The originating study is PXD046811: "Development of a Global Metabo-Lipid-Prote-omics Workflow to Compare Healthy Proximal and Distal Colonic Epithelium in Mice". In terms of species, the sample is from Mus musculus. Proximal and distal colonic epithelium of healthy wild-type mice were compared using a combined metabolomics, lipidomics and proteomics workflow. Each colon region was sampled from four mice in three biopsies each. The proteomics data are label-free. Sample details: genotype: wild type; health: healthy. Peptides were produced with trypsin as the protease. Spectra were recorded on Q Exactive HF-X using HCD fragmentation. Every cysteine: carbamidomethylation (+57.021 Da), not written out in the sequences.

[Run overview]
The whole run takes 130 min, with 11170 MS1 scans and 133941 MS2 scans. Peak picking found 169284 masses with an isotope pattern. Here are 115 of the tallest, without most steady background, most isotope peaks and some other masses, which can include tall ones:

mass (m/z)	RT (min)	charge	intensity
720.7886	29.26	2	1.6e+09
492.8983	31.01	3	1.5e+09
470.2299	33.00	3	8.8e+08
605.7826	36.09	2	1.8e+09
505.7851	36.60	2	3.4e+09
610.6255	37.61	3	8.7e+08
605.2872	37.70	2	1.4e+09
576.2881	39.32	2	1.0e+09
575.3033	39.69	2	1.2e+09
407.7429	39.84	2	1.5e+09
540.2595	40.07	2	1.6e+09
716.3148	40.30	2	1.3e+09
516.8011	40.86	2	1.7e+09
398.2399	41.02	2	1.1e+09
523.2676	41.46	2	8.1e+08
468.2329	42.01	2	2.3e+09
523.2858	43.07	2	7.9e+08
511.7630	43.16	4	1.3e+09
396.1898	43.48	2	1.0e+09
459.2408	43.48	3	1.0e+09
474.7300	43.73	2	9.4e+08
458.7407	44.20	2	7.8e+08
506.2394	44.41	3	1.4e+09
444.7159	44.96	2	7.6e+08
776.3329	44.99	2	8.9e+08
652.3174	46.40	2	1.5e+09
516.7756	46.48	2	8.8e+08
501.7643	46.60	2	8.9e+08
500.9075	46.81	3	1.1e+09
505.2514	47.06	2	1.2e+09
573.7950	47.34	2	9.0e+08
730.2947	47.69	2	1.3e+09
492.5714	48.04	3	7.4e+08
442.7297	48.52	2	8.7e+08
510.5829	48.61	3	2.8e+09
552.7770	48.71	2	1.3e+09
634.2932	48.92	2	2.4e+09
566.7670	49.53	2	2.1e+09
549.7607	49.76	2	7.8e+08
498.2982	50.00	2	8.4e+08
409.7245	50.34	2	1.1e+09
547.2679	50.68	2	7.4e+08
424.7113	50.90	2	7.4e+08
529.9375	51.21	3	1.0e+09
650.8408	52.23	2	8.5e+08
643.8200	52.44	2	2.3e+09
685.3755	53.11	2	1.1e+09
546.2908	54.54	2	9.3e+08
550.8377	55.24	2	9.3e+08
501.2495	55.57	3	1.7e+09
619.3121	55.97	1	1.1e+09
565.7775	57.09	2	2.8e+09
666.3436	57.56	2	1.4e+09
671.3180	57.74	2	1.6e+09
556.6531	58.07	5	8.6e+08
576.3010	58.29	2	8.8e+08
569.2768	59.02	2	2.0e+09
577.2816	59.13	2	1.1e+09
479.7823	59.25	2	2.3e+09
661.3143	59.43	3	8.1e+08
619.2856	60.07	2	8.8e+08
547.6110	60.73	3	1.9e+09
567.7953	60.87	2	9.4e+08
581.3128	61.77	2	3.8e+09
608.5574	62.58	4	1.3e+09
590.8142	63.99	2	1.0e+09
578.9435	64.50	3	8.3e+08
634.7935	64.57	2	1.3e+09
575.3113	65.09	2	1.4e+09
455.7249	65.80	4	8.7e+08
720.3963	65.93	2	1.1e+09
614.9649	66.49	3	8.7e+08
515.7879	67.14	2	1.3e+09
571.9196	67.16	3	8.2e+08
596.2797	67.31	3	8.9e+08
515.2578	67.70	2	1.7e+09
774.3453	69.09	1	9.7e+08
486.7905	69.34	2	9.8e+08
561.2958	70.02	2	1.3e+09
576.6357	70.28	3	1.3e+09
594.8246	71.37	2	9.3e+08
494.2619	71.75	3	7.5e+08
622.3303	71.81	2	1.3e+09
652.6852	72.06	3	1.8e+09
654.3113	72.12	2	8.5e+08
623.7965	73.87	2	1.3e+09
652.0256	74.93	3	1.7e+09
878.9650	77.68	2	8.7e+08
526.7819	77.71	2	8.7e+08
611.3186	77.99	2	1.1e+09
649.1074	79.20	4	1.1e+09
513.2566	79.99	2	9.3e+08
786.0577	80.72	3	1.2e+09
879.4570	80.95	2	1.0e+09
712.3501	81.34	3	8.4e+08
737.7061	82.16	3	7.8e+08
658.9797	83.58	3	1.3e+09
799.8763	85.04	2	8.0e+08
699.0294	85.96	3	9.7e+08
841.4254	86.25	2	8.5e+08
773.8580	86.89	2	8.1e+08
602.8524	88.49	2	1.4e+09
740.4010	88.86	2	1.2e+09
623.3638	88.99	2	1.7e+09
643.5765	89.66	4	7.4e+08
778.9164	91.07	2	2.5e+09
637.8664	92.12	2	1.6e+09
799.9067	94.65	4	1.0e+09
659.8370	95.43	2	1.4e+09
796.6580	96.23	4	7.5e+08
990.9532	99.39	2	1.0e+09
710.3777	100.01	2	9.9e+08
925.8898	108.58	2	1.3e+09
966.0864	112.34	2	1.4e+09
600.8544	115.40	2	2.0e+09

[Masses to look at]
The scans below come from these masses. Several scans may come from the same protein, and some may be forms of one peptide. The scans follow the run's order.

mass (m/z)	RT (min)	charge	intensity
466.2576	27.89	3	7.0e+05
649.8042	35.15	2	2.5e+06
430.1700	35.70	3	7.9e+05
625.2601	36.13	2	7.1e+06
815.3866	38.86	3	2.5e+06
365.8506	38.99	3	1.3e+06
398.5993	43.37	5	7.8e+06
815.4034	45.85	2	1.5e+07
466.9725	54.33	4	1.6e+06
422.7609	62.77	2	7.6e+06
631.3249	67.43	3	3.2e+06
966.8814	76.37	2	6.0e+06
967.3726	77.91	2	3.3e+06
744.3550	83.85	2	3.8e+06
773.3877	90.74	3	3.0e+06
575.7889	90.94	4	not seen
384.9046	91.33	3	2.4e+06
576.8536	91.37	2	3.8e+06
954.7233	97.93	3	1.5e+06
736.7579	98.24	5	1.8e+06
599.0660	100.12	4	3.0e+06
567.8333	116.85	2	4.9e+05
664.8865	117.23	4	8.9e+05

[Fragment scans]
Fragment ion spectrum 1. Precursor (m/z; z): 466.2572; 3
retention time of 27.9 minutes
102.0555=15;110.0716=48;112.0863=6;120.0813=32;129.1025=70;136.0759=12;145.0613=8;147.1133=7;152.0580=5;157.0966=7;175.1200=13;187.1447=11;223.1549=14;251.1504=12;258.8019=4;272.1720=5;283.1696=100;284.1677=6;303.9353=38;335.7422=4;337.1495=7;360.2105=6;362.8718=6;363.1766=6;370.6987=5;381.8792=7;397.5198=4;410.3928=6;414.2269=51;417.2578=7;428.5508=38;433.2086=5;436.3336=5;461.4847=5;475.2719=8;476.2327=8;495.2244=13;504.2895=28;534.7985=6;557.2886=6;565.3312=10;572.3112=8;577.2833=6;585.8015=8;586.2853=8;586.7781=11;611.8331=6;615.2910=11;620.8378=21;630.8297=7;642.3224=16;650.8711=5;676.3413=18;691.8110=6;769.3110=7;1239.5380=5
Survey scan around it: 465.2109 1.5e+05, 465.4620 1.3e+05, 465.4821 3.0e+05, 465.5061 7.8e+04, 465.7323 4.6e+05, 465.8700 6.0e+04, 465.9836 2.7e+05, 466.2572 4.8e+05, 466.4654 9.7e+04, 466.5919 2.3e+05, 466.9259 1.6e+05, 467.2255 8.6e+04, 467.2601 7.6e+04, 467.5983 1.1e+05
Top hit: GVPGHAVVDHRPR [99%]
Annotation: 175.1200: y1; 272.1720: y2; 565.3312: y4; 283.1696: y4 2+; 475.2719: y8 2+; 572.3112: y10 2+; 381.8792: y10 3+; 620.8378: y11 2+; 414.2269: y11 3+; 157.0966: b2; 611.8331: b12 2+; 534.7985: y9-H2O 2+; 129.1025: a2; 363.1766: internal PGHA; 110.0716: imm H; 112.0863: imm R-NH3

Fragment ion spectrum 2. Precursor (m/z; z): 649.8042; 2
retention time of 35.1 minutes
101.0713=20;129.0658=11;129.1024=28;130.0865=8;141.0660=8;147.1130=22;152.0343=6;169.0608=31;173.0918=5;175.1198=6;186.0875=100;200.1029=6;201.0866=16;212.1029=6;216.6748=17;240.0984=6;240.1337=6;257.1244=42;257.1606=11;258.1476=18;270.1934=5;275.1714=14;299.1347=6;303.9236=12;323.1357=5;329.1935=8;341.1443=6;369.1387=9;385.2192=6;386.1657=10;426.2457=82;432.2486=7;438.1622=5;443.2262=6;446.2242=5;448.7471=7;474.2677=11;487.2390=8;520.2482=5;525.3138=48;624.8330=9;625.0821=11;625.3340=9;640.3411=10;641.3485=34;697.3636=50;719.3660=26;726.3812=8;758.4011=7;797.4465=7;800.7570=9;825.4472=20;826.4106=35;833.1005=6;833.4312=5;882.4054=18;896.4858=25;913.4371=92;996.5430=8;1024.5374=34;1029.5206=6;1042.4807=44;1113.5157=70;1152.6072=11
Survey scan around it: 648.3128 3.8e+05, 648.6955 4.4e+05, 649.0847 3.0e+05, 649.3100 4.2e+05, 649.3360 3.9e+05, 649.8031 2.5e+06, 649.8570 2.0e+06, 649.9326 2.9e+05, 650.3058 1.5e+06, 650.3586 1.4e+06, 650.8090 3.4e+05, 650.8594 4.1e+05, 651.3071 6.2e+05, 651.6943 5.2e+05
Top hit: GQAESEGDVPGPR [99%]
Annotation: 175.1198: y1; 329.1935: y3; 426.2457: y4; 525.3138: y5; 640.3411: y6; 697.3636: y7; 826.4106: y8; 913.4371: y9; 1042.4807: y10; 1113.5157: y11; 186.0875: b2; 257.1244: b3; 386.1657: b4; 169.0608: b2-NH3; 240.0984: b3-NH3; 369.1387: b4-NH3; 173.0918: internal AE-CO; 200.1029: internal QA; 201.0866: internal AE; 101.0713: imm Q
Likely co-fragmented peptide: RLPEETVAQQK, 2+, precursor 649.86. Ions: 147.1130: y1; 270.1934: b2; 275.1714: y2; 474.2677: y4; 625.3340: b5; 726.3812: b6; 825.4472: b7; 896.4858: b8; 1024.5374: b9; 1029.5206: y9; 1152.6072: b10

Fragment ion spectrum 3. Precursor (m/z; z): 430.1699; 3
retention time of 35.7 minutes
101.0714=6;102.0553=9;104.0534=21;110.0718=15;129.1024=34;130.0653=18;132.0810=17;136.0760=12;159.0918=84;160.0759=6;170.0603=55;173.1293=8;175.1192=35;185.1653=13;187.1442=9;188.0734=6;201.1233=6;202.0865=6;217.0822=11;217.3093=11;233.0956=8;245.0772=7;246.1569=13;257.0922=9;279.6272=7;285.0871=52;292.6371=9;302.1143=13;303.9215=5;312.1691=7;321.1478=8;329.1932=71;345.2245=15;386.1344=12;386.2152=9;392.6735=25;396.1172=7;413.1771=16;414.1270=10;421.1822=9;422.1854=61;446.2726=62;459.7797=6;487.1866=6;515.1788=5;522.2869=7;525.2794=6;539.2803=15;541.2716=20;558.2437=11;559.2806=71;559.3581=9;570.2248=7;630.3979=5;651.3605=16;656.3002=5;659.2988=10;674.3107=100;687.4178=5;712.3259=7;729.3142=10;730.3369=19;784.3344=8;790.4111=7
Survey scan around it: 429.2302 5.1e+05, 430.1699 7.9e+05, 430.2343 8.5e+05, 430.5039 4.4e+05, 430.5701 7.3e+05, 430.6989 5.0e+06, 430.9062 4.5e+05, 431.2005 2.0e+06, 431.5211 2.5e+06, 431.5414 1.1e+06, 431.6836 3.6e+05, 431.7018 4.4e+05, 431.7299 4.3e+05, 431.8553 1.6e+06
Top hit: MEEDPEHMDR [90%]
Annotation: 175.1192: y1; 421.1822: y3; 558.2437: y4; 279.6272: y4 2+; 784.3344: y6; 392.6735: y6 2+; 570.2248: y9-H2O 2+; 233.0956: a2; 102.0553: imm E; 104.0534: imm M; 110.0718: imm H

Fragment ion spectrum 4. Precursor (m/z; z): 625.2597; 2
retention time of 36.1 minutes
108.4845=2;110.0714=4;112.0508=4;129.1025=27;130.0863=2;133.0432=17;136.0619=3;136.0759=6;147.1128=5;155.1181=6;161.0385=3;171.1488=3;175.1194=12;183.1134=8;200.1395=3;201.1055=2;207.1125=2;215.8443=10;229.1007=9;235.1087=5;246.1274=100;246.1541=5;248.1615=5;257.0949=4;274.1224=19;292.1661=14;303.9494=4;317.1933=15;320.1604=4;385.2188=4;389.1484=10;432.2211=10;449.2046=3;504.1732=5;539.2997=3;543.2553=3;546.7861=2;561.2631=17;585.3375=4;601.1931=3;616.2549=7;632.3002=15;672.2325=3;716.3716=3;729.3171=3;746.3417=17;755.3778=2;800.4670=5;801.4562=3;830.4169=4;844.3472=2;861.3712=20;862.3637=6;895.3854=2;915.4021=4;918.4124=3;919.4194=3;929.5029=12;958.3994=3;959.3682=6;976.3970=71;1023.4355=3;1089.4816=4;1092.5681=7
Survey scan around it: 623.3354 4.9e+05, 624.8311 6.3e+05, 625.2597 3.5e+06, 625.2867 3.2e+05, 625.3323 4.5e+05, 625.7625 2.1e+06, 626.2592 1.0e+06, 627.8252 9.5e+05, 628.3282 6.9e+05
Top hit: CLDDNAEDAAR [99%]
Annotation: 175.1194: y1; 246.1541: y2; 317.1933: y3; 432.2211: y4; 561.2631: y5; 632.3002: y6; 746.3417: y7; 861.3712: y8; 976.3970: y9; 1089.4816: y10; 274.1224: b2; 389.1484: b3; 504.1732: b4; 543.2553: y5-H2O; 729.3171: y7-NH3; 844.3472: y8-NH3; 959.3682: y9-NH3; 601.1931: b5-NH3; 672.2325: b6-NH3; 133.0432: a1; 246.1274: a2; 616.2549: parent-H2O 2+

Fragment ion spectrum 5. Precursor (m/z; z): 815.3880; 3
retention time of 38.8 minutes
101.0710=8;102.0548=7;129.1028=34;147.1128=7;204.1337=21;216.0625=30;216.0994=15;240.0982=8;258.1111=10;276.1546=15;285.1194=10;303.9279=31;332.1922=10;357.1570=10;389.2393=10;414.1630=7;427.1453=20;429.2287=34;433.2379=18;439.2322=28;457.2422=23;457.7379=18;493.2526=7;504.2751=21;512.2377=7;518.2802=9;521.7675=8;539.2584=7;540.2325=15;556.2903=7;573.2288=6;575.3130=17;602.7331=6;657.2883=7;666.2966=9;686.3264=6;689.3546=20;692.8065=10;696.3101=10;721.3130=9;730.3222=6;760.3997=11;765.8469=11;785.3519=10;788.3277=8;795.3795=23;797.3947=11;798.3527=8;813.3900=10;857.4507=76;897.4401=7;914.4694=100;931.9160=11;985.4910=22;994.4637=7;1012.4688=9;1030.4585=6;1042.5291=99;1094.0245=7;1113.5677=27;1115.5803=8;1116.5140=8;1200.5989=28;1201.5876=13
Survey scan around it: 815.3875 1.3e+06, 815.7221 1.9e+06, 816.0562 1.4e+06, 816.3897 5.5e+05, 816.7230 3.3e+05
Top hit: EQKAPCVSESQSAGAGPANAATQGK [99%]
Annotation: 147.1128: y1; 204.1337: y2; 332.1922: y3; 433.2379: y4; 504.2751: y5; 575.3130: y6; 689.3546: y7; 760.3997: y8; 857.4507: y9; 429.2287: y9 2+; 914.4694: y10; 457.7379: y10 2+; 985.4910: y11; 493.2526: y11 2+; 1042.5291: y12; 521.7675: y12 2+; 1113.5677: y13; 1200.5989: y14; 994.4637: y21 2+; 1094.0245: y23 2+; 258.1111: b2; 457.2422: b4; 813.3900: b7; 1116.5140: b10; 666.2966: b12 2+; 730.3222: b14 2+; 765.8469: b15 2+; 129.1028: y1-H2O; 897.4401: y10-NH3; 240.0982: b2-H2O; 439.2322: b4-H2O; 696.3101: b6-H2O; 795.3795: b7-H2O; 657.2883: b12-H2O 2+; 692.8065: b13-H2O 2+; 721.3130: b14-H2O 2+; 785.3519: b16-H2O 2+; 102.0548: a1; 216.0994: internal SQ; 357.1570: internal PCV; 101.0710: imm Q

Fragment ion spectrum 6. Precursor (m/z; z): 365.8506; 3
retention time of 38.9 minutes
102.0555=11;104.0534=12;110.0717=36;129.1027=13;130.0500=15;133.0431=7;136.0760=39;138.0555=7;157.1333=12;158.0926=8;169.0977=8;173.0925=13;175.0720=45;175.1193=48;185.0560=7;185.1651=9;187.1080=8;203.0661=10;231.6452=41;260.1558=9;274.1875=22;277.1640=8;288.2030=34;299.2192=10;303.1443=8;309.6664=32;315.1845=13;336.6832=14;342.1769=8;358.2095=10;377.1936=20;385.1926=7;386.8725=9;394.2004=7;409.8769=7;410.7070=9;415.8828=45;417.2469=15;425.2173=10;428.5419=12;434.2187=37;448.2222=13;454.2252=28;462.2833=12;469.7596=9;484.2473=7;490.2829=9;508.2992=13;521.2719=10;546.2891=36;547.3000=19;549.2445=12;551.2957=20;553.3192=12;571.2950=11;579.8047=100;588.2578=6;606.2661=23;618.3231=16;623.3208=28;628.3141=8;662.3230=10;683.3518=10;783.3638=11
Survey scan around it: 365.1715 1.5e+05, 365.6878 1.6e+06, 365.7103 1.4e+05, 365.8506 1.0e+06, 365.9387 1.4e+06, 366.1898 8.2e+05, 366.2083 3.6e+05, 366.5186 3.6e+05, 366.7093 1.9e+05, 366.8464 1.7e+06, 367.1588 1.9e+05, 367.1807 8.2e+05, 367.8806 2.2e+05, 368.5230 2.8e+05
Top hit: YRGIGDCVR [99%]
Annotation: 175.1193: y1; 274.1875: y2; 434.2187: y3; 549.2445: y4; 606.2661: y5; 377.1936: b3; 490.2829: b4; 547.3000: b5; 662.3230: b6; 158.0926: y1-NH3; 588.2578: y5-H2O; 303.1443: b2-NH3; 462.2833: a4; 133.0431: imm C(cam); 136.0760: imm Y

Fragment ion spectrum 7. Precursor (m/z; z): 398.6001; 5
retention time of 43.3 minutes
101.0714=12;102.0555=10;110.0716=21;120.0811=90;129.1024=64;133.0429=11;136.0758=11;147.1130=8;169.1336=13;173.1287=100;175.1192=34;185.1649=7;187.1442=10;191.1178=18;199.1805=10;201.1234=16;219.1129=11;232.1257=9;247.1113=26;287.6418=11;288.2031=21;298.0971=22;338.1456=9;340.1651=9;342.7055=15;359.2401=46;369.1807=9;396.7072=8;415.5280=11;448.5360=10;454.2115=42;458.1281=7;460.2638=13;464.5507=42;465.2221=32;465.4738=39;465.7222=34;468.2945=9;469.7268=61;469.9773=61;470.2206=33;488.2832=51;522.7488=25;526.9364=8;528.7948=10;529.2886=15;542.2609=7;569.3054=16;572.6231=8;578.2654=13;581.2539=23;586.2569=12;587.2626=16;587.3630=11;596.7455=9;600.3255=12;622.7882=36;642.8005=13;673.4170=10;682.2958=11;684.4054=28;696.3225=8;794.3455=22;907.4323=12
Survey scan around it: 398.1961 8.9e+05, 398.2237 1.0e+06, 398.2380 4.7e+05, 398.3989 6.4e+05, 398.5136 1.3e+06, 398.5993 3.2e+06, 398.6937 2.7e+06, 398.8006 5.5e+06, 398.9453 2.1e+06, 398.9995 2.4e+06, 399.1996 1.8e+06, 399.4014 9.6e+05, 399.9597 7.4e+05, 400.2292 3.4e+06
Top hit: ICHCFSKDEKPVEAIR [99%]
Annotation: 175.1192: y1; 288.2031: y2; 359.2401: y3; 488.2832: y4; 684.4054: y6; 342.7055: y6 2+; 526.9364: y13 3+; 572.6231: y14 3+; 458.1281: internal CHC; 102.0555: imm E; 110.0716: imm H; 120.0811: imm F; 133.0429: imm C(cam)

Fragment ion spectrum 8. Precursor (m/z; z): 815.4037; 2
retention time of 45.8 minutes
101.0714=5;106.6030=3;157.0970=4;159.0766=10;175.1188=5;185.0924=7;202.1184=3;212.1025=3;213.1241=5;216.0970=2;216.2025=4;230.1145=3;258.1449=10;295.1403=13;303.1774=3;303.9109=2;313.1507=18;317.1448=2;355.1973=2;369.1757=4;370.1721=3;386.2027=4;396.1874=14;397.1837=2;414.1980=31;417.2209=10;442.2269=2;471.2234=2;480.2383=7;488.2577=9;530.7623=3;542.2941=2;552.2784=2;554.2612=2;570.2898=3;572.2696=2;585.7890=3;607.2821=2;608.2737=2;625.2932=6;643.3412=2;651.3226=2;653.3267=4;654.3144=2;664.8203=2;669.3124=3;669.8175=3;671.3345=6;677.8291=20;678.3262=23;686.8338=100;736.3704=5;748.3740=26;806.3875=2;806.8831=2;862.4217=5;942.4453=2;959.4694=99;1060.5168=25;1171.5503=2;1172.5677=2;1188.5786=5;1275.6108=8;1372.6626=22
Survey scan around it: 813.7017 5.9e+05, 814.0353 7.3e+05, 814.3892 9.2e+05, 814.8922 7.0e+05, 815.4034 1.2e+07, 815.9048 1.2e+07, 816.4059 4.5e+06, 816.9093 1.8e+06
Top hit: TGVPSQTPNPYANQR [99%]
Annotation: 175.1188: y1; 303.1774: y2; 417.2209: y3; 488.2577: y4; 651.3226: y5; 748.3740: y6; 862.4217: y7; 959.4694: y8; 480.2383: y8 2+; 1060.5168: y9; 530.7623: y9 2+; 1188.5786: y10; 1275.6108: y11; 1372.6626: y12; 686.8338: y12 2+; 736.3704: y13 2+; 159.0766: b2; 258.1449: b3; 355.1973: b4; 442.2269: b5; 570.2898: b6; 671.3345: b7; 942.4453: y8-NH3; 1171.5503: y10-NH3; 585.7890: y10-H2O 2+; 677.8291: y12-H2O 2+; 678.3262: y12-NH3 2+; 552.2784: b6-H2O; 653.3267: b7-H2O; 654.3144: b7-NH3; 542.2941: a6; 643.3412: a7; 806.8831: parent-NH3 2+; 157.0970: internal GV; 185.0924: internal PS; 202.1184: internal QT-CO; 212.1025: internal PN; 216.0970: internal SQ; 230.1145: internal QT; 295.1403: internal PSQ-H2O; 313.1507: internal PSQ; 317.1448: internal SQT; 414.1980: internal PSQT; 625.2932: internal PSQTPN; 101.0714: imm Q

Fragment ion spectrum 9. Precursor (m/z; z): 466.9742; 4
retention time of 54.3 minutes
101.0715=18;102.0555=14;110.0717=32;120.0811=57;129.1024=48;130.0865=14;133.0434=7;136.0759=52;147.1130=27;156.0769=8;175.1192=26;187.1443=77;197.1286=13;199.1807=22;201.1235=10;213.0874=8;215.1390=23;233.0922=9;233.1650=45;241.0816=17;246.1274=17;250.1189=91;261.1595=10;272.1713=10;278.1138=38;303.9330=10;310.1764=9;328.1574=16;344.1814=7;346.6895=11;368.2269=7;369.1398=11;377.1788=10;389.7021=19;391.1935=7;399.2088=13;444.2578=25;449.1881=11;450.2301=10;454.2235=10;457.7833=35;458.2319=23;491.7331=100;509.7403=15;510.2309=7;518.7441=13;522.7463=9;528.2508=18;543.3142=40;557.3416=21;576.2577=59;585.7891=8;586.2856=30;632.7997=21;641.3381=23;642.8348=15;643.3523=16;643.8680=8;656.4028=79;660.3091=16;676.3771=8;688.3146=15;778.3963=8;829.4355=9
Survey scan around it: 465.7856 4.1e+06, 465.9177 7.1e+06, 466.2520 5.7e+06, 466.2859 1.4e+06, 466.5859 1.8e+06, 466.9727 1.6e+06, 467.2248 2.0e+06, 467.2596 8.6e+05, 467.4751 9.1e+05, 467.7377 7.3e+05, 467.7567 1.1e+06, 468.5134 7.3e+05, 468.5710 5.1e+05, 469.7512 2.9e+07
Top hit: TIEEQLDEEHLESHR [99%]
Annotation: 175.1192: y1; 399.2088: y3; 528.2508: y4; 641.3381: y5; 778.3963: y6; 389.7021: y6 2+; 454.2235: y7 2+; 518.7441: y8 2+; 576.2577: y9 2+; 632.7997: y10 2+; 215.1390: b2; 344.1814: b3; 509.7403: y8-H2O 2+; 510.2309: y8-NH3 2+; 688.3146: y11-NH3 2+; 197.1286: b2-H2O; 660.3091: b11-H2O 2+; 187.1443: a2; 101.0715: imm Q; 102.0555: imm E; 110.0717: imm H

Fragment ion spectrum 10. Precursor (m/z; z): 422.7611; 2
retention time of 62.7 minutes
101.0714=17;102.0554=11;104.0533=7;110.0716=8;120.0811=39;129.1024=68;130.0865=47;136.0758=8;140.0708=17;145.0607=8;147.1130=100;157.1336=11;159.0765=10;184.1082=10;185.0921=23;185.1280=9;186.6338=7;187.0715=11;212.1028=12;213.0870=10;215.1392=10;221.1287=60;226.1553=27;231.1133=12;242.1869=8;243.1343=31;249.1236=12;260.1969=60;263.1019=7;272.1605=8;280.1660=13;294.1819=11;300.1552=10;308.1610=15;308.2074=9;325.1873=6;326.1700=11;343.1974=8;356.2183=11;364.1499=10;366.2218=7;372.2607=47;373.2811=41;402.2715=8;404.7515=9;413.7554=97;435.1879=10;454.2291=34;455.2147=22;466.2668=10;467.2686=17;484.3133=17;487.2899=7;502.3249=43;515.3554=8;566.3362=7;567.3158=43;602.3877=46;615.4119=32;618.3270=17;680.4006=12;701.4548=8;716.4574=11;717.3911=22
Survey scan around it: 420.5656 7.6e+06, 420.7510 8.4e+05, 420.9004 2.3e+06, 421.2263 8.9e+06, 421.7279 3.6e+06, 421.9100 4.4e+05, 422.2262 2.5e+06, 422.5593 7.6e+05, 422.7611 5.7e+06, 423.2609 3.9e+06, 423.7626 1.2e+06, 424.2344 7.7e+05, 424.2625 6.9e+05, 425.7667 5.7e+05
Top hit: QTLEILK [98%]
Annotation: 147.1130: y1; 260.1969: y2; 373.2811: y3; 502.3249: y4; 615.4119: y5; 308.2074: y5 2+; 716.4574: y6; 343.1974: b3; 129.1024: y1-H2O; 130.0865: y1-NH3; 242.1869: y2-H2O; 484.3133: y4-H2O; 212.1028: b2-H2O; 213.0870: b2-NH3; 325.1873: b3-H2O; 326.1700: b3-NH3; 454.2291: b4-H2O; 455.2147: b4-NH3; 567.3158: b5-H2O; 680.4006: b6-H2O; 101.0714: a1; 413.7554: parent-H2O 2+; 215.1392: internal TL; 243.1343: internal LE; 356.2183: internal LEI; 102.0554: imm E
Likely co-fragmented peptide: SGVSLAALK, 2+, precursor 423.26. Ions: 145.0607: b2; 402.2715: y4; 515.3554: y5; 602.3877: y6; 701.4548: y7

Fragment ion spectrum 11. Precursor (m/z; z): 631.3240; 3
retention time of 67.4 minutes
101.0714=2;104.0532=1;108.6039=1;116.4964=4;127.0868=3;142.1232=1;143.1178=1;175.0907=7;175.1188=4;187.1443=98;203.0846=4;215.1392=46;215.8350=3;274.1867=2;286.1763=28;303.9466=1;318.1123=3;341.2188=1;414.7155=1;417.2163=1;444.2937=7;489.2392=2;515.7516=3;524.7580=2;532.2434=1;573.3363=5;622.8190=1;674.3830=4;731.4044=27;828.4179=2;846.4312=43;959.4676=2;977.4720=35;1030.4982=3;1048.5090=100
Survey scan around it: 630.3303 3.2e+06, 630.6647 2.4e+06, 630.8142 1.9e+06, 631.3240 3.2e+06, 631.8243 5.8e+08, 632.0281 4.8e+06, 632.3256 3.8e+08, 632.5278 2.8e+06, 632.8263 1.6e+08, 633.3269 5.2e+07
Top hit: GESTVRTIAMDGTEGLVR [99%]
Annotation: 175.1188: y1; 274.1867: y2; 444.2937: y4; 573.3363: y5; 674.3830: y6; 731.4044: y7; 846.4312: y8; 977.4720: y9; 489.2392: y9 2+; 1048.5090: y10; 524.7580: y10 2+; 828.4179: y8-H2O; 414.7155: y8-H2O 2+; 959.4676: y9-H2O; 1030.4982: y10-H2O; 515.7516: y10-H2O 2+; 622.8190: y12-H2O 2+; 175.0907: internal AM-CO; 187.1443: internal TI-CO; 203.0846: internal AM; 215.1392: internal TI; 286.1763: internal TIA; 318.1123: internal AMD; 417.2163: internal TIAM; 104.0532: imm M

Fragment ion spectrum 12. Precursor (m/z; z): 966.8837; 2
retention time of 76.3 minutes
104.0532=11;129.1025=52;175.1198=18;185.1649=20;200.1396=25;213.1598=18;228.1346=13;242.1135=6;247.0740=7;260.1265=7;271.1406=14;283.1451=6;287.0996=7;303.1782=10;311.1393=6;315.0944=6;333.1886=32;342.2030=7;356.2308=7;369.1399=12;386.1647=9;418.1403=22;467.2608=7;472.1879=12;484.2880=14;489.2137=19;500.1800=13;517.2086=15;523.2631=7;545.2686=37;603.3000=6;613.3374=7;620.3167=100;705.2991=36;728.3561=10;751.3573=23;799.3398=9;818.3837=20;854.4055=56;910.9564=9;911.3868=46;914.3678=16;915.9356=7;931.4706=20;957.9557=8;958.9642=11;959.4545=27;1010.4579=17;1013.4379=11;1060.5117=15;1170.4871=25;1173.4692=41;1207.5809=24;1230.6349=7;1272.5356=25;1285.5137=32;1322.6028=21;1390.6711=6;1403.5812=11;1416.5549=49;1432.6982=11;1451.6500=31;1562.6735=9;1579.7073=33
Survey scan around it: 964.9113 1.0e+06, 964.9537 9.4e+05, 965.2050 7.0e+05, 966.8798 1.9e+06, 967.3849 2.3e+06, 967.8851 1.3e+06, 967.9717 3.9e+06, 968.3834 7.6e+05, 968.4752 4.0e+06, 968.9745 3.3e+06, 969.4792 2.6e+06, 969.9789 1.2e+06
Top hit: MDNGVMDCVCMPGYQR [99%]
Annotation: 175.1198: y1; 303.1782: y2; 523.2631: y4; 620.3167: y5; 751.3573: y6; 911.3868: y7; 1010.4579: y8; 1170.4871: y9; 1285.5137: y10; 1416.5549: y11; 247.0740: b2; 418.1403: b4; 517.2086: b5; 500.1800: b5-NH3; 489.2137: a5; 271.1406: internal NGV; 287.0996: internal DNG; 386.1647: internal DNGV; 104.0532: imm M
Likely co-fragmented peptide: VLESTMVCVDNSEYMR, 2+, precursor 966.93. Ions: 213.1598: b2; 342.2030: b3; 799.3398: y6; 914.3678: y7; 1013.4379: y8; 1173.4692: y9; 1272.5356: y10; 1403.5812: y11

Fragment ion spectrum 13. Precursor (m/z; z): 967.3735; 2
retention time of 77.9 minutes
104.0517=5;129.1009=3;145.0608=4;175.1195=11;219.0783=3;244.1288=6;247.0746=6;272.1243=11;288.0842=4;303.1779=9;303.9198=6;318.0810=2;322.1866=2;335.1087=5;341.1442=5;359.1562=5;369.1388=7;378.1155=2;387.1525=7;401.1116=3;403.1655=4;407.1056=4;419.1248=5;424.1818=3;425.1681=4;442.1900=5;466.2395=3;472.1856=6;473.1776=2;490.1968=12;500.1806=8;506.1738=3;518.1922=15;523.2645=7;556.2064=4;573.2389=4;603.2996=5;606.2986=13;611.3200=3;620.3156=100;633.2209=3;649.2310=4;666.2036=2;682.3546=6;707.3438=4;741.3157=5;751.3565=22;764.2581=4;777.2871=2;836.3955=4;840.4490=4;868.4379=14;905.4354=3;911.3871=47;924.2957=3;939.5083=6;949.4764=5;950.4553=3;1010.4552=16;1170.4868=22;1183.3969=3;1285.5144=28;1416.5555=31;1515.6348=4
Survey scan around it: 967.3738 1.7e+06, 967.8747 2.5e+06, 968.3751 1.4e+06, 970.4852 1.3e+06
Compared with scan 12, this peptide measures about 0.98 Da heavier. The peaks in common include that scan's y4, y5, y6, y7, y8, y9, y10 and y11. Moved by the same mass: scan 12's b4 to 419.1248, b5 to 518.1922.
Top hit: MDN(deam)GVMDCVCMPGYQR [98%]
Annotation: 175.1195: y1; 303.1779: y2; 466.2395: y3; 523.2645: y4; 620.3156: y5; 751.3565: y6; 911.3871: y7; 1010.4552: y8; 1170.4868: y9; 1285.5144: y10; 1416.5555: y11; 1515.6348: y12; 247.0746: b2; 419.1248: b4; 518.1922: b5; 649.2310: b6; 764.2581: b7; 924.2957: b8; 1183.3969: b10; 401.1116: b4-H2O; 500.1806: b5-H2O; 219.0783: a2; 490.1968: a5; 272.1243: internal N(deam)GV; 288.0842: internal DN(deam)G; 387.1525: internal DN(deam)GV; 403.1655: internal N(deam)GVM; 407.1056: internal MDC; 506.1738: internal VMDC; 104.0517: imm M

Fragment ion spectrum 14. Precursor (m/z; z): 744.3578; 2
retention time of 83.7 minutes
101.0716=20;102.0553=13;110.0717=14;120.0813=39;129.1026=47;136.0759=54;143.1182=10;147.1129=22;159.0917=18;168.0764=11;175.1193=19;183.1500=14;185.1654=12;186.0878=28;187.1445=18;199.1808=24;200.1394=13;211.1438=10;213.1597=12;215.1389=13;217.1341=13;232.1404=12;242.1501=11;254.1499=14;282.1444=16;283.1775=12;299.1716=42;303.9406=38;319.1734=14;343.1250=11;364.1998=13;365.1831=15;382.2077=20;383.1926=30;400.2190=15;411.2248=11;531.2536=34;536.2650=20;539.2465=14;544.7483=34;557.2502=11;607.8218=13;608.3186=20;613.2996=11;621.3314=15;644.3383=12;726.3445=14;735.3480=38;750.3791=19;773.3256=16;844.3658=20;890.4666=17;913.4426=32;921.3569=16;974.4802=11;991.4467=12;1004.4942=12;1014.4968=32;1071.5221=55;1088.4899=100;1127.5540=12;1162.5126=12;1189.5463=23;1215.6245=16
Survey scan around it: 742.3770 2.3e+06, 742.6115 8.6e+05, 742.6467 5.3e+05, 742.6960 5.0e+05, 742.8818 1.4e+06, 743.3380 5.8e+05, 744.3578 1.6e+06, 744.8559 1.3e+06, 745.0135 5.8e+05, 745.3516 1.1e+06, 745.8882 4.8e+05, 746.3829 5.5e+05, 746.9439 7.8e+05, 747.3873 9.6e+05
Top hit: QGLTPFACAMTYK [99%]
Annotation: 147.1129: y1; 411.2248: y3; 613.2996: y5; 773.3256: y6; 844.3658: y7; 991.4467: y8; 1088.4899: y9; 544.7483: y9 2+; 1189.5463: y10; 186.0878: b2; 299.1716: b3; 400.2190: b4; 644.3383: b6; 129.1026: y1-H2O; 168.0764: b2-H2O; 282.1444: b3-NH3; 382.2077: b4-H2O; 383.1926: b4-NH3; 101.0716: a1; 735.3480: parent-H2O 2+; 187.1445: internal LT-CO; 215.1389: internal LT; 120.0813: imm F; 136.0759: imm Y
Likely co-fragmented peptide: YNHAACFGLQPGCLLPDGSR, 3+, precursor 745.02. Ions: 175.1193: y1; 319.1734: y3; 531.2536: y5; 557.2502: b5; 1071.5221: y10; 1162.5126: b10

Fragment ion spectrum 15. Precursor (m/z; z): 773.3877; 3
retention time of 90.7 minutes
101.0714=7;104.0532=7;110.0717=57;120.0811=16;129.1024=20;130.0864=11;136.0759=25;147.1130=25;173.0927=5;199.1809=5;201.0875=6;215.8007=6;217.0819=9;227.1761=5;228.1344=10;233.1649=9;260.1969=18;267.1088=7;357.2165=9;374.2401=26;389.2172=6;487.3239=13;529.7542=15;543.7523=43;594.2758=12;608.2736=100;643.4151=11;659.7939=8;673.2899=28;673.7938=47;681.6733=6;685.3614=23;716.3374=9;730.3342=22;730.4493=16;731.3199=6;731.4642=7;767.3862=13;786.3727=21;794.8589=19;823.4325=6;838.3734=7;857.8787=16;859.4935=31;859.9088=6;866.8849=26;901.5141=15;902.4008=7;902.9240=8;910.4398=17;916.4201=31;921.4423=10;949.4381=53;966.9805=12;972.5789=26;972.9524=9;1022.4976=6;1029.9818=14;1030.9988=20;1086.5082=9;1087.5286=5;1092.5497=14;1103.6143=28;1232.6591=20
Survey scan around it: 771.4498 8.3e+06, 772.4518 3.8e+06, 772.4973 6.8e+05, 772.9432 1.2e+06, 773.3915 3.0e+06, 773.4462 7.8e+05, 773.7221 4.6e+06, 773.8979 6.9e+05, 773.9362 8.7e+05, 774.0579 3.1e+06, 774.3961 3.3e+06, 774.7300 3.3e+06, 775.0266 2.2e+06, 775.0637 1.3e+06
Top hit: TREGNDLYHEMIESGVINLK [99%]
Annotation: 147.1130: y1; 260.1969: y2; 374.2401: y3; 487.3239: y4; 643.4151: y6; 730.4493: y7; 859.4935: y8; 972.5789: y9; 1103.6143: y10; 1232.6591: y11; 685.3614: y12 2+; 823.4325: y14 2+; 1030.9988: y18 2+; 673.2899: b6; 786.3727: b7; 949.4381: b8; 543.7523: b9 2+; 608.2736: b10 2+; 673.7938: b11 2+; 730.3342: b12 2+; 794.8589: b13 2+; 838.3734: b14 2+; 866.8849: b15 2+; 916.4201: b16 2+; 972.9524: b17 2+; 1029.9818: b18 2+; 129.1024: y1-H2O; 130.0864: y1-NH3; 357.2165: y3-NH3; 1022.4976: y18-NH3 2+; 857.8787: b15-H2O 2+; 921.4423: a8; 767.3862: parent-H2O 3+; 217.0819: internal ES; 228.1344: internal IN; 267.1088: internal HE; 104.0532: imm M; 110.0717: imm H; 136.0759: imm Y

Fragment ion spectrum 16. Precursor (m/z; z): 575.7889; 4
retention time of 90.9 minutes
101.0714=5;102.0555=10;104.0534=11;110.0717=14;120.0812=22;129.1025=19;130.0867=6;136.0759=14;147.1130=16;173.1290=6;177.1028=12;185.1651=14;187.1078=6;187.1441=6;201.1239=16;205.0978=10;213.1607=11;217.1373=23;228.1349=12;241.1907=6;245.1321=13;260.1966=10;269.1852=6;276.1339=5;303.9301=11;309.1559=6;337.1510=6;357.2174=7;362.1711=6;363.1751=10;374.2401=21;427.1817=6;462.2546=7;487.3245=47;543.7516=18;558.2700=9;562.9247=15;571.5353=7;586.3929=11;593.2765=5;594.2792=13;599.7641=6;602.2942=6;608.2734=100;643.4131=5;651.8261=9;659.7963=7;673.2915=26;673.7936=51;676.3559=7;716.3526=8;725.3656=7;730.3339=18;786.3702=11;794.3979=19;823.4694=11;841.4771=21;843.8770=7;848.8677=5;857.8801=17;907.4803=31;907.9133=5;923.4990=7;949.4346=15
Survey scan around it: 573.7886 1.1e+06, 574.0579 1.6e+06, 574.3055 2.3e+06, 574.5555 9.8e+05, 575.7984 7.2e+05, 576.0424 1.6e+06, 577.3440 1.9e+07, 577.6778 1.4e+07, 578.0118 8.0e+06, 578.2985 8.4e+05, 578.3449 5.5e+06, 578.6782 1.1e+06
Top hit: TREGNDLYHEMIE(-h2o)SGVINLK [45%]; else TREGNDLYHEMIES(-h2o)GVINLK [45%]
The peaks do not settle the modification site.
Annotation, assuming the first: 147.1130: y1; 260.1966: y2; 374.2401: y3; 487.3245: y4; 586.3929: y5; 643.4131: y6; 841.4771: y8; 676.3559: y12 2+; 673.2915: b6; 337.1510: b6 2+; 786.3702: b7; 949.4346: b8; 543.7516: b9 2+; 608.2734: b10 2+; 673.7936: b11 2+; 730.3339: b12 2+; 857.8801: b15 2+; 129.1025: y1-H2O; 130.0867: y1-NH3; 357.2174: y3-NH3; 823.4694: y8-H2O; 599.7641: b10-NH3 2+; 848.8677: b15-H2O 2+; 571.5353: parent-NH3 4+; 185.1651: internal VI-CO; 213.1607: internal VI; 217.1373: internal MI-CO; 228.1349: internal IN; 245.1321: internal MI; 102.0555: imm E; 104.0534: imm M; 110.0717: imm H; 136.0759: imm Y

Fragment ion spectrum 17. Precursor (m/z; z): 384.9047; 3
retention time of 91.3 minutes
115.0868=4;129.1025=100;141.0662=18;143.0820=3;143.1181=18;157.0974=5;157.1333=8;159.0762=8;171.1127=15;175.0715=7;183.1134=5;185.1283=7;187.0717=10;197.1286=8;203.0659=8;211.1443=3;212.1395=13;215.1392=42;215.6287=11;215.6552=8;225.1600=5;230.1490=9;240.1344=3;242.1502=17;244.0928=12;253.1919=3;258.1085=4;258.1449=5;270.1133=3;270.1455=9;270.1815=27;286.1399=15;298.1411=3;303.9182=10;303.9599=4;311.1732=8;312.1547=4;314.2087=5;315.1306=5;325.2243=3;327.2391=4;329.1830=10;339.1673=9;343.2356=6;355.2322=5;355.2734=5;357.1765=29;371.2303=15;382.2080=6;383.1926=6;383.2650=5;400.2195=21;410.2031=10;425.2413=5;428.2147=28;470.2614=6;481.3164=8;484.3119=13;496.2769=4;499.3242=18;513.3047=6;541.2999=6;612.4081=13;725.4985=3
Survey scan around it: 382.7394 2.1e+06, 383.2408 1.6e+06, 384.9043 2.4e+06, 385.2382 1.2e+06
Top hit: ADGALLPIGVVK [85%]; else ADGALLIPGVVK [5%]
The peaks leave doubt about the order of one residue pair.
Annotation, assuming the first: 612.4081: y6; 725.4985: y7; 187.0717: b2; 244.0928: b3; 315.1306: b4; 428.2147: b5; 541.2999: b6; 129.1025: y1-H2O; 327.2391: y3-H2O; 410.2031: b5-H2O; 159.0762: a2; 400.2195: a5; 513.3047: a6

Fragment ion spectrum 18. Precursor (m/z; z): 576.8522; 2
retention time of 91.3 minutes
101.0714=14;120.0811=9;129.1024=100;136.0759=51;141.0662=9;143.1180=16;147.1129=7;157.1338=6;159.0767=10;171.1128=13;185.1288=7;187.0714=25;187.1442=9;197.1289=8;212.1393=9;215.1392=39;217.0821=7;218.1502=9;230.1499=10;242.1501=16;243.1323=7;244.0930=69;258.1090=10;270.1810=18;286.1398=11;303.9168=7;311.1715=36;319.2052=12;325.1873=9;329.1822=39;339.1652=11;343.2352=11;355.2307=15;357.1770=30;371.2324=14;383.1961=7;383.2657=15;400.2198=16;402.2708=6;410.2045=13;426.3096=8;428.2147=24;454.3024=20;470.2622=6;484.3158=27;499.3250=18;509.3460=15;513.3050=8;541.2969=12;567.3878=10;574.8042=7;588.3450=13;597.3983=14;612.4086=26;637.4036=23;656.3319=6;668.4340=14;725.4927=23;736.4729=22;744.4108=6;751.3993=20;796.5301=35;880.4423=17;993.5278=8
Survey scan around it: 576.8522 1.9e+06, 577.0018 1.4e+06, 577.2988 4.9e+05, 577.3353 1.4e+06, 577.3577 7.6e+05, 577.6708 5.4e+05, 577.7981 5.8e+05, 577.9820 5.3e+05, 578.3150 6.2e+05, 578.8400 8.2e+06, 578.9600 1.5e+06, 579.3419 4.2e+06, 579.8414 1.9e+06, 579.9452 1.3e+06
Top hit: ADGLALPIGVVK [45%]; else ADGALLPIGVVK [30%]; else other [25%]
The peaks leave doubt about the order of one residue pair.
Annotation, assuming the first: 147.1129: y1; 402.2708: y4; 612.4086: y6; 725.4927: y7; 796.5301: y8; 187.0714: b2; 244.0930: b3; 357.1770: b4; 428.2147: b5; 541.2969: b6; 129.1024: y1-H2O; 339.1652: b4-H2O; 410.2045: b5-H2O; 159.0767: a2; 329.1822: a4; 400.2198: a5; 513.3050: a6; 242.1501: internal GLA; 270.1810: internal IGV; 286.1398: internal DGL
Likely co-fragmented peptide: KLAPVQVLEYGEAIAK, 3+, precursor 577.00. Ions: 218.1502: y2; 509.3460: b5; 637.4036: b6; 736.4729: b7; 751.3993: y7; 880.4423: y8; 993.5278: y9

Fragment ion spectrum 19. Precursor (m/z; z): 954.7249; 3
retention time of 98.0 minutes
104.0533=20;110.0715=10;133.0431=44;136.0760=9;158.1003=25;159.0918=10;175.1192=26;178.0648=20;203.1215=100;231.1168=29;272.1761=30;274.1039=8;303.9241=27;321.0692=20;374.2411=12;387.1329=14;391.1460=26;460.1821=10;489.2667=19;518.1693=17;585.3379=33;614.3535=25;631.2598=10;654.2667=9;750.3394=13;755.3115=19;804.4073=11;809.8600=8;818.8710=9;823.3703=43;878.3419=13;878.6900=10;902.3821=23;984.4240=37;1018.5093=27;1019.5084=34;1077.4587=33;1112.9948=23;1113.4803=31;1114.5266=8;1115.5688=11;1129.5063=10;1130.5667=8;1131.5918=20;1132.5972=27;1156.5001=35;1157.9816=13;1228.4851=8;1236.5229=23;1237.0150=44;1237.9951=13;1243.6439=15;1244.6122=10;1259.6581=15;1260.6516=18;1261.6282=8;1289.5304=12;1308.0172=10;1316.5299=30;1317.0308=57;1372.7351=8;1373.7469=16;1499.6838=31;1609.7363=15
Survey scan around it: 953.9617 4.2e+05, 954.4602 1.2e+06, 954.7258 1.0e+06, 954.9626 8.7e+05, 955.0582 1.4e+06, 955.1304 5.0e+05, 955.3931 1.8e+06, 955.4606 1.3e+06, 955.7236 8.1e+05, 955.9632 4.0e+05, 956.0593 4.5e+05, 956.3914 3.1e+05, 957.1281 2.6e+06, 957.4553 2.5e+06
Top hit: MVCCSAWSEDHPICNLFTCGFDR [99%]
Annotation: 175.1192: y1; 654.2667: y5; 755.3115: y6; 902.3821: y7; 1129.5063: y9; 1289.5304: y10; 1499.6838: y12; 750.3394: y12 2+; 818.8710: y13 2+; 984.4240: y16 2+; 1077.4587: y17 2+; 1112.9948: y18 2+; 1156.5001: y19 2+; 1236.5229: y20 2+; 1316.5299: y21 2+; 231.1168: b2; 391.1460: b3; 809.8600: y13-H2O 2+; 1308.0172: y21-NH3 2+; 203.1215: a2; 321.0692: internal CC; 104.0533: imm M; 110.0715: imm H; 133.0431: imm C(cam); 159.0918: imm W; 1237.0150: y20 2+ iso1; 1317.0308: y21 2+ iso1

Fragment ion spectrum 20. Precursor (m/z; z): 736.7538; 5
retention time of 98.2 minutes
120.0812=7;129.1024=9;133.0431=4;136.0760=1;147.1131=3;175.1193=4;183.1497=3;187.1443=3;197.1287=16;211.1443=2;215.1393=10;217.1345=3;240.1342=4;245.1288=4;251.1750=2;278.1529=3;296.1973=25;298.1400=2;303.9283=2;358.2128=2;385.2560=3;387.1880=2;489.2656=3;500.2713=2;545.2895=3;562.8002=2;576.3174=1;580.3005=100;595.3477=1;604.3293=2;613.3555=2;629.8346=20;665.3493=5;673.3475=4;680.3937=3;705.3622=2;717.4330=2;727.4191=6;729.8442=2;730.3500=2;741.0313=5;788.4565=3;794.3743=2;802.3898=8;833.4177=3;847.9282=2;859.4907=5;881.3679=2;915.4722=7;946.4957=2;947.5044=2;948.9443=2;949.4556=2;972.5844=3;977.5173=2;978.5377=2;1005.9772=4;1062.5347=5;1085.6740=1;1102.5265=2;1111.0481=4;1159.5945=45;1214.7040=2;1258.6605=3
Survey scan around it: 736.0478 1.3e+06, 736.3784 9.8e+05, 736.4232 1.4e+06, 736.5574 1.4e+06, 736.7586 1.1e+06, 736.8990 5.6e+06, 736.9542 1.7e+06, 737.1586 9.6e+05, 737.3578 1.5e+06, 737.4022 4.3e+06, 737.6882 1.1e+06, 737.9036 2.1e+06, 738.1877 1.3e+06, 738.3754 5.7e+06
Top hit: not identified
Part of the spectrum fits: ITVPFLEQCPIR, 2+, precursor 736.90. Ions: 175.1193: y1; 215.1393: b2; 385.2560: y3; 545.2895: y4; 673.3475: y5; 802.3898: y6; 915.4722: y7; 1062.5347: y8; 1159.5945: y9; 1258.6605: y10

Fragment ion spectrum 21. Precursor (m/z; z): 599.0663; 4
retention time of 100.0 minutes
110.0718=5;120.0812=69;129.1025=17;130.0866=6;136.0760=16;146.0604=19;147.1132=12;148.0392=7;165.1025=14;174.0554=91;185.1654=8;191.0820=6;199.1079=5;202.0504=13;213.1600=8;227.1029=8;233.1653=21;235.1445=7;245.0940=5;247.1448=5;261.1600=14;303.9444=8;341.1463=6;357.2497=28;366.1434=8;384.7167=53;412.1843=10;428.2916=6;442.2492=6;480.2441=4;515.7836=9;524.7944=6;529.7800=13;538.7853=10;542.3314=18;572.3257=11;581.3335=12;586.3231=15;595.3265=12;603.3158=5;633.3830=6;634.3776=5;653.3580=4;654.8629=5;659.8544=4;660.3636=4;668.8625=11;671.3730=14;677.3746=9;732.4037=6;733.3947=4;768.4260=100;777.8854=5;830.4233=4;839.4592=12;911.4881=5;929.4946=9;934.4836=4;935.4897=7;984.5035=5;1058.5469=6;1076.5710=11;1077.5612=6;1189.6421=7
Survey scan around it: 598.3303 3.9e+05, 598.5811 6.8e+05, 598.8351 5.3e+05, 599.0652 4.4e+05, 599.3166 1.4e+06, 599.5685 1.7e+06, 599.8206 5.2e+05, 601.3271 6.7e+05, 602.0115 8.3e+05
Top hit: ESKKEDLVFIFW(diox)APENAPLK [90%]
Annotation: 147.1132: y1; 357.2497: y3; 428.2916: y4; 542.3314: y5; 671.3730: y6; 768.4260: y7; 384.7167: y7 2+; 839.4592: y8; 830.4233: b7; 929.4946: b8; 1076.5710: b9; 538.7853: b9 2+; 1189.6421: b10; 595.3265: b10 2+; 668.8625: b11 2+; 129.1025: y1-H2O; 130.0866: y1-NH3; 653.3580: y6-H2O; 911.4881: b8-H2O; 1058.5469: b9-H2O; 529.7800: b9-H2O 2+; 586.3231: b10-H2O 2+; 659.8544: b11-H2O 2+; 185.1654: internal LV-CO; 199.1079: internal PE-CO; 213.1600: internal LV; 227.1029: internal PE; 233.1653: internal FI-CO; 247.1448: internal VF; 261.1600: internal FI; 341.1463: internal PEN; 366.1434: internal FW(diox); 412.1843: internal APEN; 120.0812: imm F

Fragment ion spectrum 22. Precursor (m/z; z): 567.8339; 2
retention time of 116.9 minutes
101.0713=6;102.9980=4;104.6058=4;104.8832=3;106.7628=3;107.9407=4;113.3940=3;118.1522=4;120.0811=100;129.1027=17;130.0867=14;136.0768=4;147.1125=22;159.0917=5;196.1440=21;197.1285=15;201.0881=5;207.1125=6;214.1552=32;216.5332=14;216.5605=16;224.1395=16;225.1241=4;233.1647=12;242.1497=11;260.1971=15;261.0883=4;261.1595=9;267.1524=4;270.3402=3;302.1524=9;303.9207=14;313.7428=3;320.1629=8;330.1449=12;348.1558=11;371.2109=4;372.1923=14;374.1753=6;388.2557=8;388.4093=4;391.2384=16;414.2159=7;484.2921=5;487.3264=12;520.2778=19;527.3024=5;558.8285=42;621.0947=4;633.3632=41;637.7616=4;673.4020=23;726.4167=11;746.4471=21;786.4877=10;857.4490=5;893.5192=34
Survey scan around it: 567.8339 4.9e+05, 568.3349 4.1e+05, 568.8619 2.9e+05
Top hit: QLFLLEMLK [99%]
Annotation: 147.1125: y1; 260.1971: y2; 391.2384: y3; 520.2778: y4; 633.3632: y5; 746.4471: y6; 893.5192: y7; 242.1497: b2; 129.1027: y1-H2O; 130.0867: y1-NH3; 224.1395: b2-H2O; 225.1241: b2-NH3; 371.2109: b3-H2O; 372.1923: b3-NH3; 484.2921: b4-H2O; 726.4167: b6-H2O; 101.0713: a1; 214.1552: a2; 558.8285: parent-H2O 2+; 233.1647: internal LF-CO; 261.0883: internal EM; 261.1595: internal LF; 374.1753: internal LEM; 487.3264: internal LFLL; 120.0811: imm F

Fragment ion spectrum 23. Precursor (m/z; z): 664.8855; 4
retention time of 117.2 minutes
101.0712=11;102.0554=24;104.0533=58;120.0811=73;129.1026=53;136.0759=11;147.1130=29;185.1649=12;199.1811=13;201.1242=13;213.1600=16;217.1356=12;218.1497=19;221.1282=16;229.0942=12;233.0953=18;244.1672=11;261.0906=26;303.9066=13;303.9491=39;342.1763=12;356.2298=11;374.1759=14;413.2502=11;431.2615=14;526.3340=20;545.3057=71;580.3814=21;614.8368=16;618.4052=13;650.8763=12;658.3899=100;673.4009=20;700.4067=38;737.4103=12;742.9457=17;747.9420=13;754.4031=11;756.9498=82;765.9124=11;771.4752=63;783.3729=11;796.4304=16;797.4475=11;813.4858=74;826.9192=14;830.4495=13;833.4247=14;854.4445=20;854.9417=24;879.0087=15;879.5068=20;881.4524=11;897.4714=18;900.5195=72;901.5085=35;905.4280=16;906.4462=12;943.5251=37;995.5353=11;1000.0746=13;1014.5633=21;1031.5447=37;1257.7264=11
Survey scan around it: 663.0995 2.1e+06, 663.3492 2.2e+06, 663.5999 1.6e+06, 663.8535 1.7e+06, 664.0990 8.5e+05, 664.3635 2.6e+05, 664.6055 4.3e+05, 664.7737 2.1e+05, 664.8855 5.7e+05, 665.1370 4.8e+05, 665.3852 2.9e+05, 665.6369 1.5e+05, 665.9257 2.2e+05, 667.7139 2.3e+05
Top hit: GGKIGLFGGAGVGKTVLIMELINNVAK [99%]
Annotation: 147.1130: y1; 218.1497: y2; 431.2615: y4; 545.3057: y5; 658.3899: y6; 771.4752: y7; 900.5195: y8; 1031.5447: y9; 1257.7264: y11; 356.2298: b4; 413.2502: b5; 526.3340: b6; 673.4009: b7; 1014.5633: b12; 650.8763: b15 2+; 700.4067: b16 2+; 756.9498: b17 2+; 813.4858: b18 2+; 879.0087: b19 2+; 943.5251: b20 2+; 1000.0746: b21 2+; 129.1026: y1-H2O; 201.1242: y2-NH3; 747.9420: b17-H2O 2+; 185.1649: internal VL-CO; 213.1600: internal VL; 229.0942: internal NN; 233.0953: internal ME-CO; 261.0906: internal ME; 342.1763: internal INN; 374.1759: internal IME; 102.0554: imm E; 104.0533: imm M; 120.0811: imm F; 879.5068: b19 2+ iso1

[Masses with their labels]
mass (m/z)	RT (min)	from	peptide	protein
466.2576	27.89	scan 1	GVPGHAVVDHRPR	Rbm26
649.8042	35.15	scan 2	GQAESEGDVPGPR	Cgref1
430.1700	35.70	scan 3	MEEDPEHMDR	Cgref1
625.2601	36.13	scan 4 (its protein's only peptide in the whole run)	CLDDNAEDAAR	Coa6 (rests on one peptide)
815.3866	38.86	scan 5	EQKAPCVSESQSAGAGPANAATQGK	Pakap
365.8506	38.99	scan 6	YRGIGDCVR	Slc25a1
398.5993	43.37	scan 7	ICHCFSKDEKPVEAIR	Dnajc3
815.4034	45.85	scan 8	TGVPSQTPNPYANQR	Muc13
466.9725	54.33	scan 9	TIEEQLDEEHLESHR	Pakap
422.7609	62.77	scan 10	QTLEILK	Vbp1 (or a close relative)
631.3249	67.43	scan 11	GESTVRTIAMDGTEGLVR	Atp5f1b
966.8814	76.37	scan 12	MDNGVMDCVCMPGYQR	Muc13
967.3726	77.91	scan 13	MDN(deam)GVMDCVCMPGYQR	Muc13
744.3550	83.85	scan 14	QGLTPFACAMTYK	Ankfy1
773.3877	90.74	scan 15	TREGNDLYHEMIESGVINLK	Atp5f1b
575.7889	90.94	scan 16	TREGNDLYHEMIE(-h2o)SGVINLK (site uncertain)	Atp5f1b
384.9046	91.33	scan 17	ADGALLPIGVVK	Icam1
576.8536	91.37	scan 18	ADGLALPIGVVK (only a guess)	-
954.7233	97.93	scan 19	MVCCSAWSEDHPICNLFTCGFDR	Wdr37
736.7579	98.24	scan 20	not assigned	-
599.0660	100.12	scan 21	ESKKEDLVFIFW(diox)APENAPLK	Cfl1
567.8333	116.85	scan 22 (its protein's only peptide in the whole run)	QLFLLEMLK	Ccdc69 (rests on one peptide)
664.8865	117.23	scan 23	GGKIGLFGGAGVGKTVLIMELINNVAK	Atp5f1b

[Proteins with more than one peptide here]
- Scans 2 and 3: 2 peptides of Cell growth regulator with EF hand domain protein 1 (Cgref1, Q8R1U2). These scans cover residues 63-72 and 224-236 of its 281 residues.
- Scans 5 and 9: 2 peptides of PALM2-AKAP2 fusion protein (Pakap, O54931). These scans cover residues 445-459 and 607-631 of its 1089 residues.
- Scans 8, 12 and 13: 2 peptides of Mucin-13 (Muc13, P19467). These scans cover residues 444-459 and 552-566 of its 573 residues.
- Scans 11, 15, 16 and 23: 3 peptides of ATP synthase F(1) complex catalytic subunit beta, mitochondrial (Atp5f1b, P56480). These scans cover residues 104-121, 199-225 and 240-259 of its 529 residues.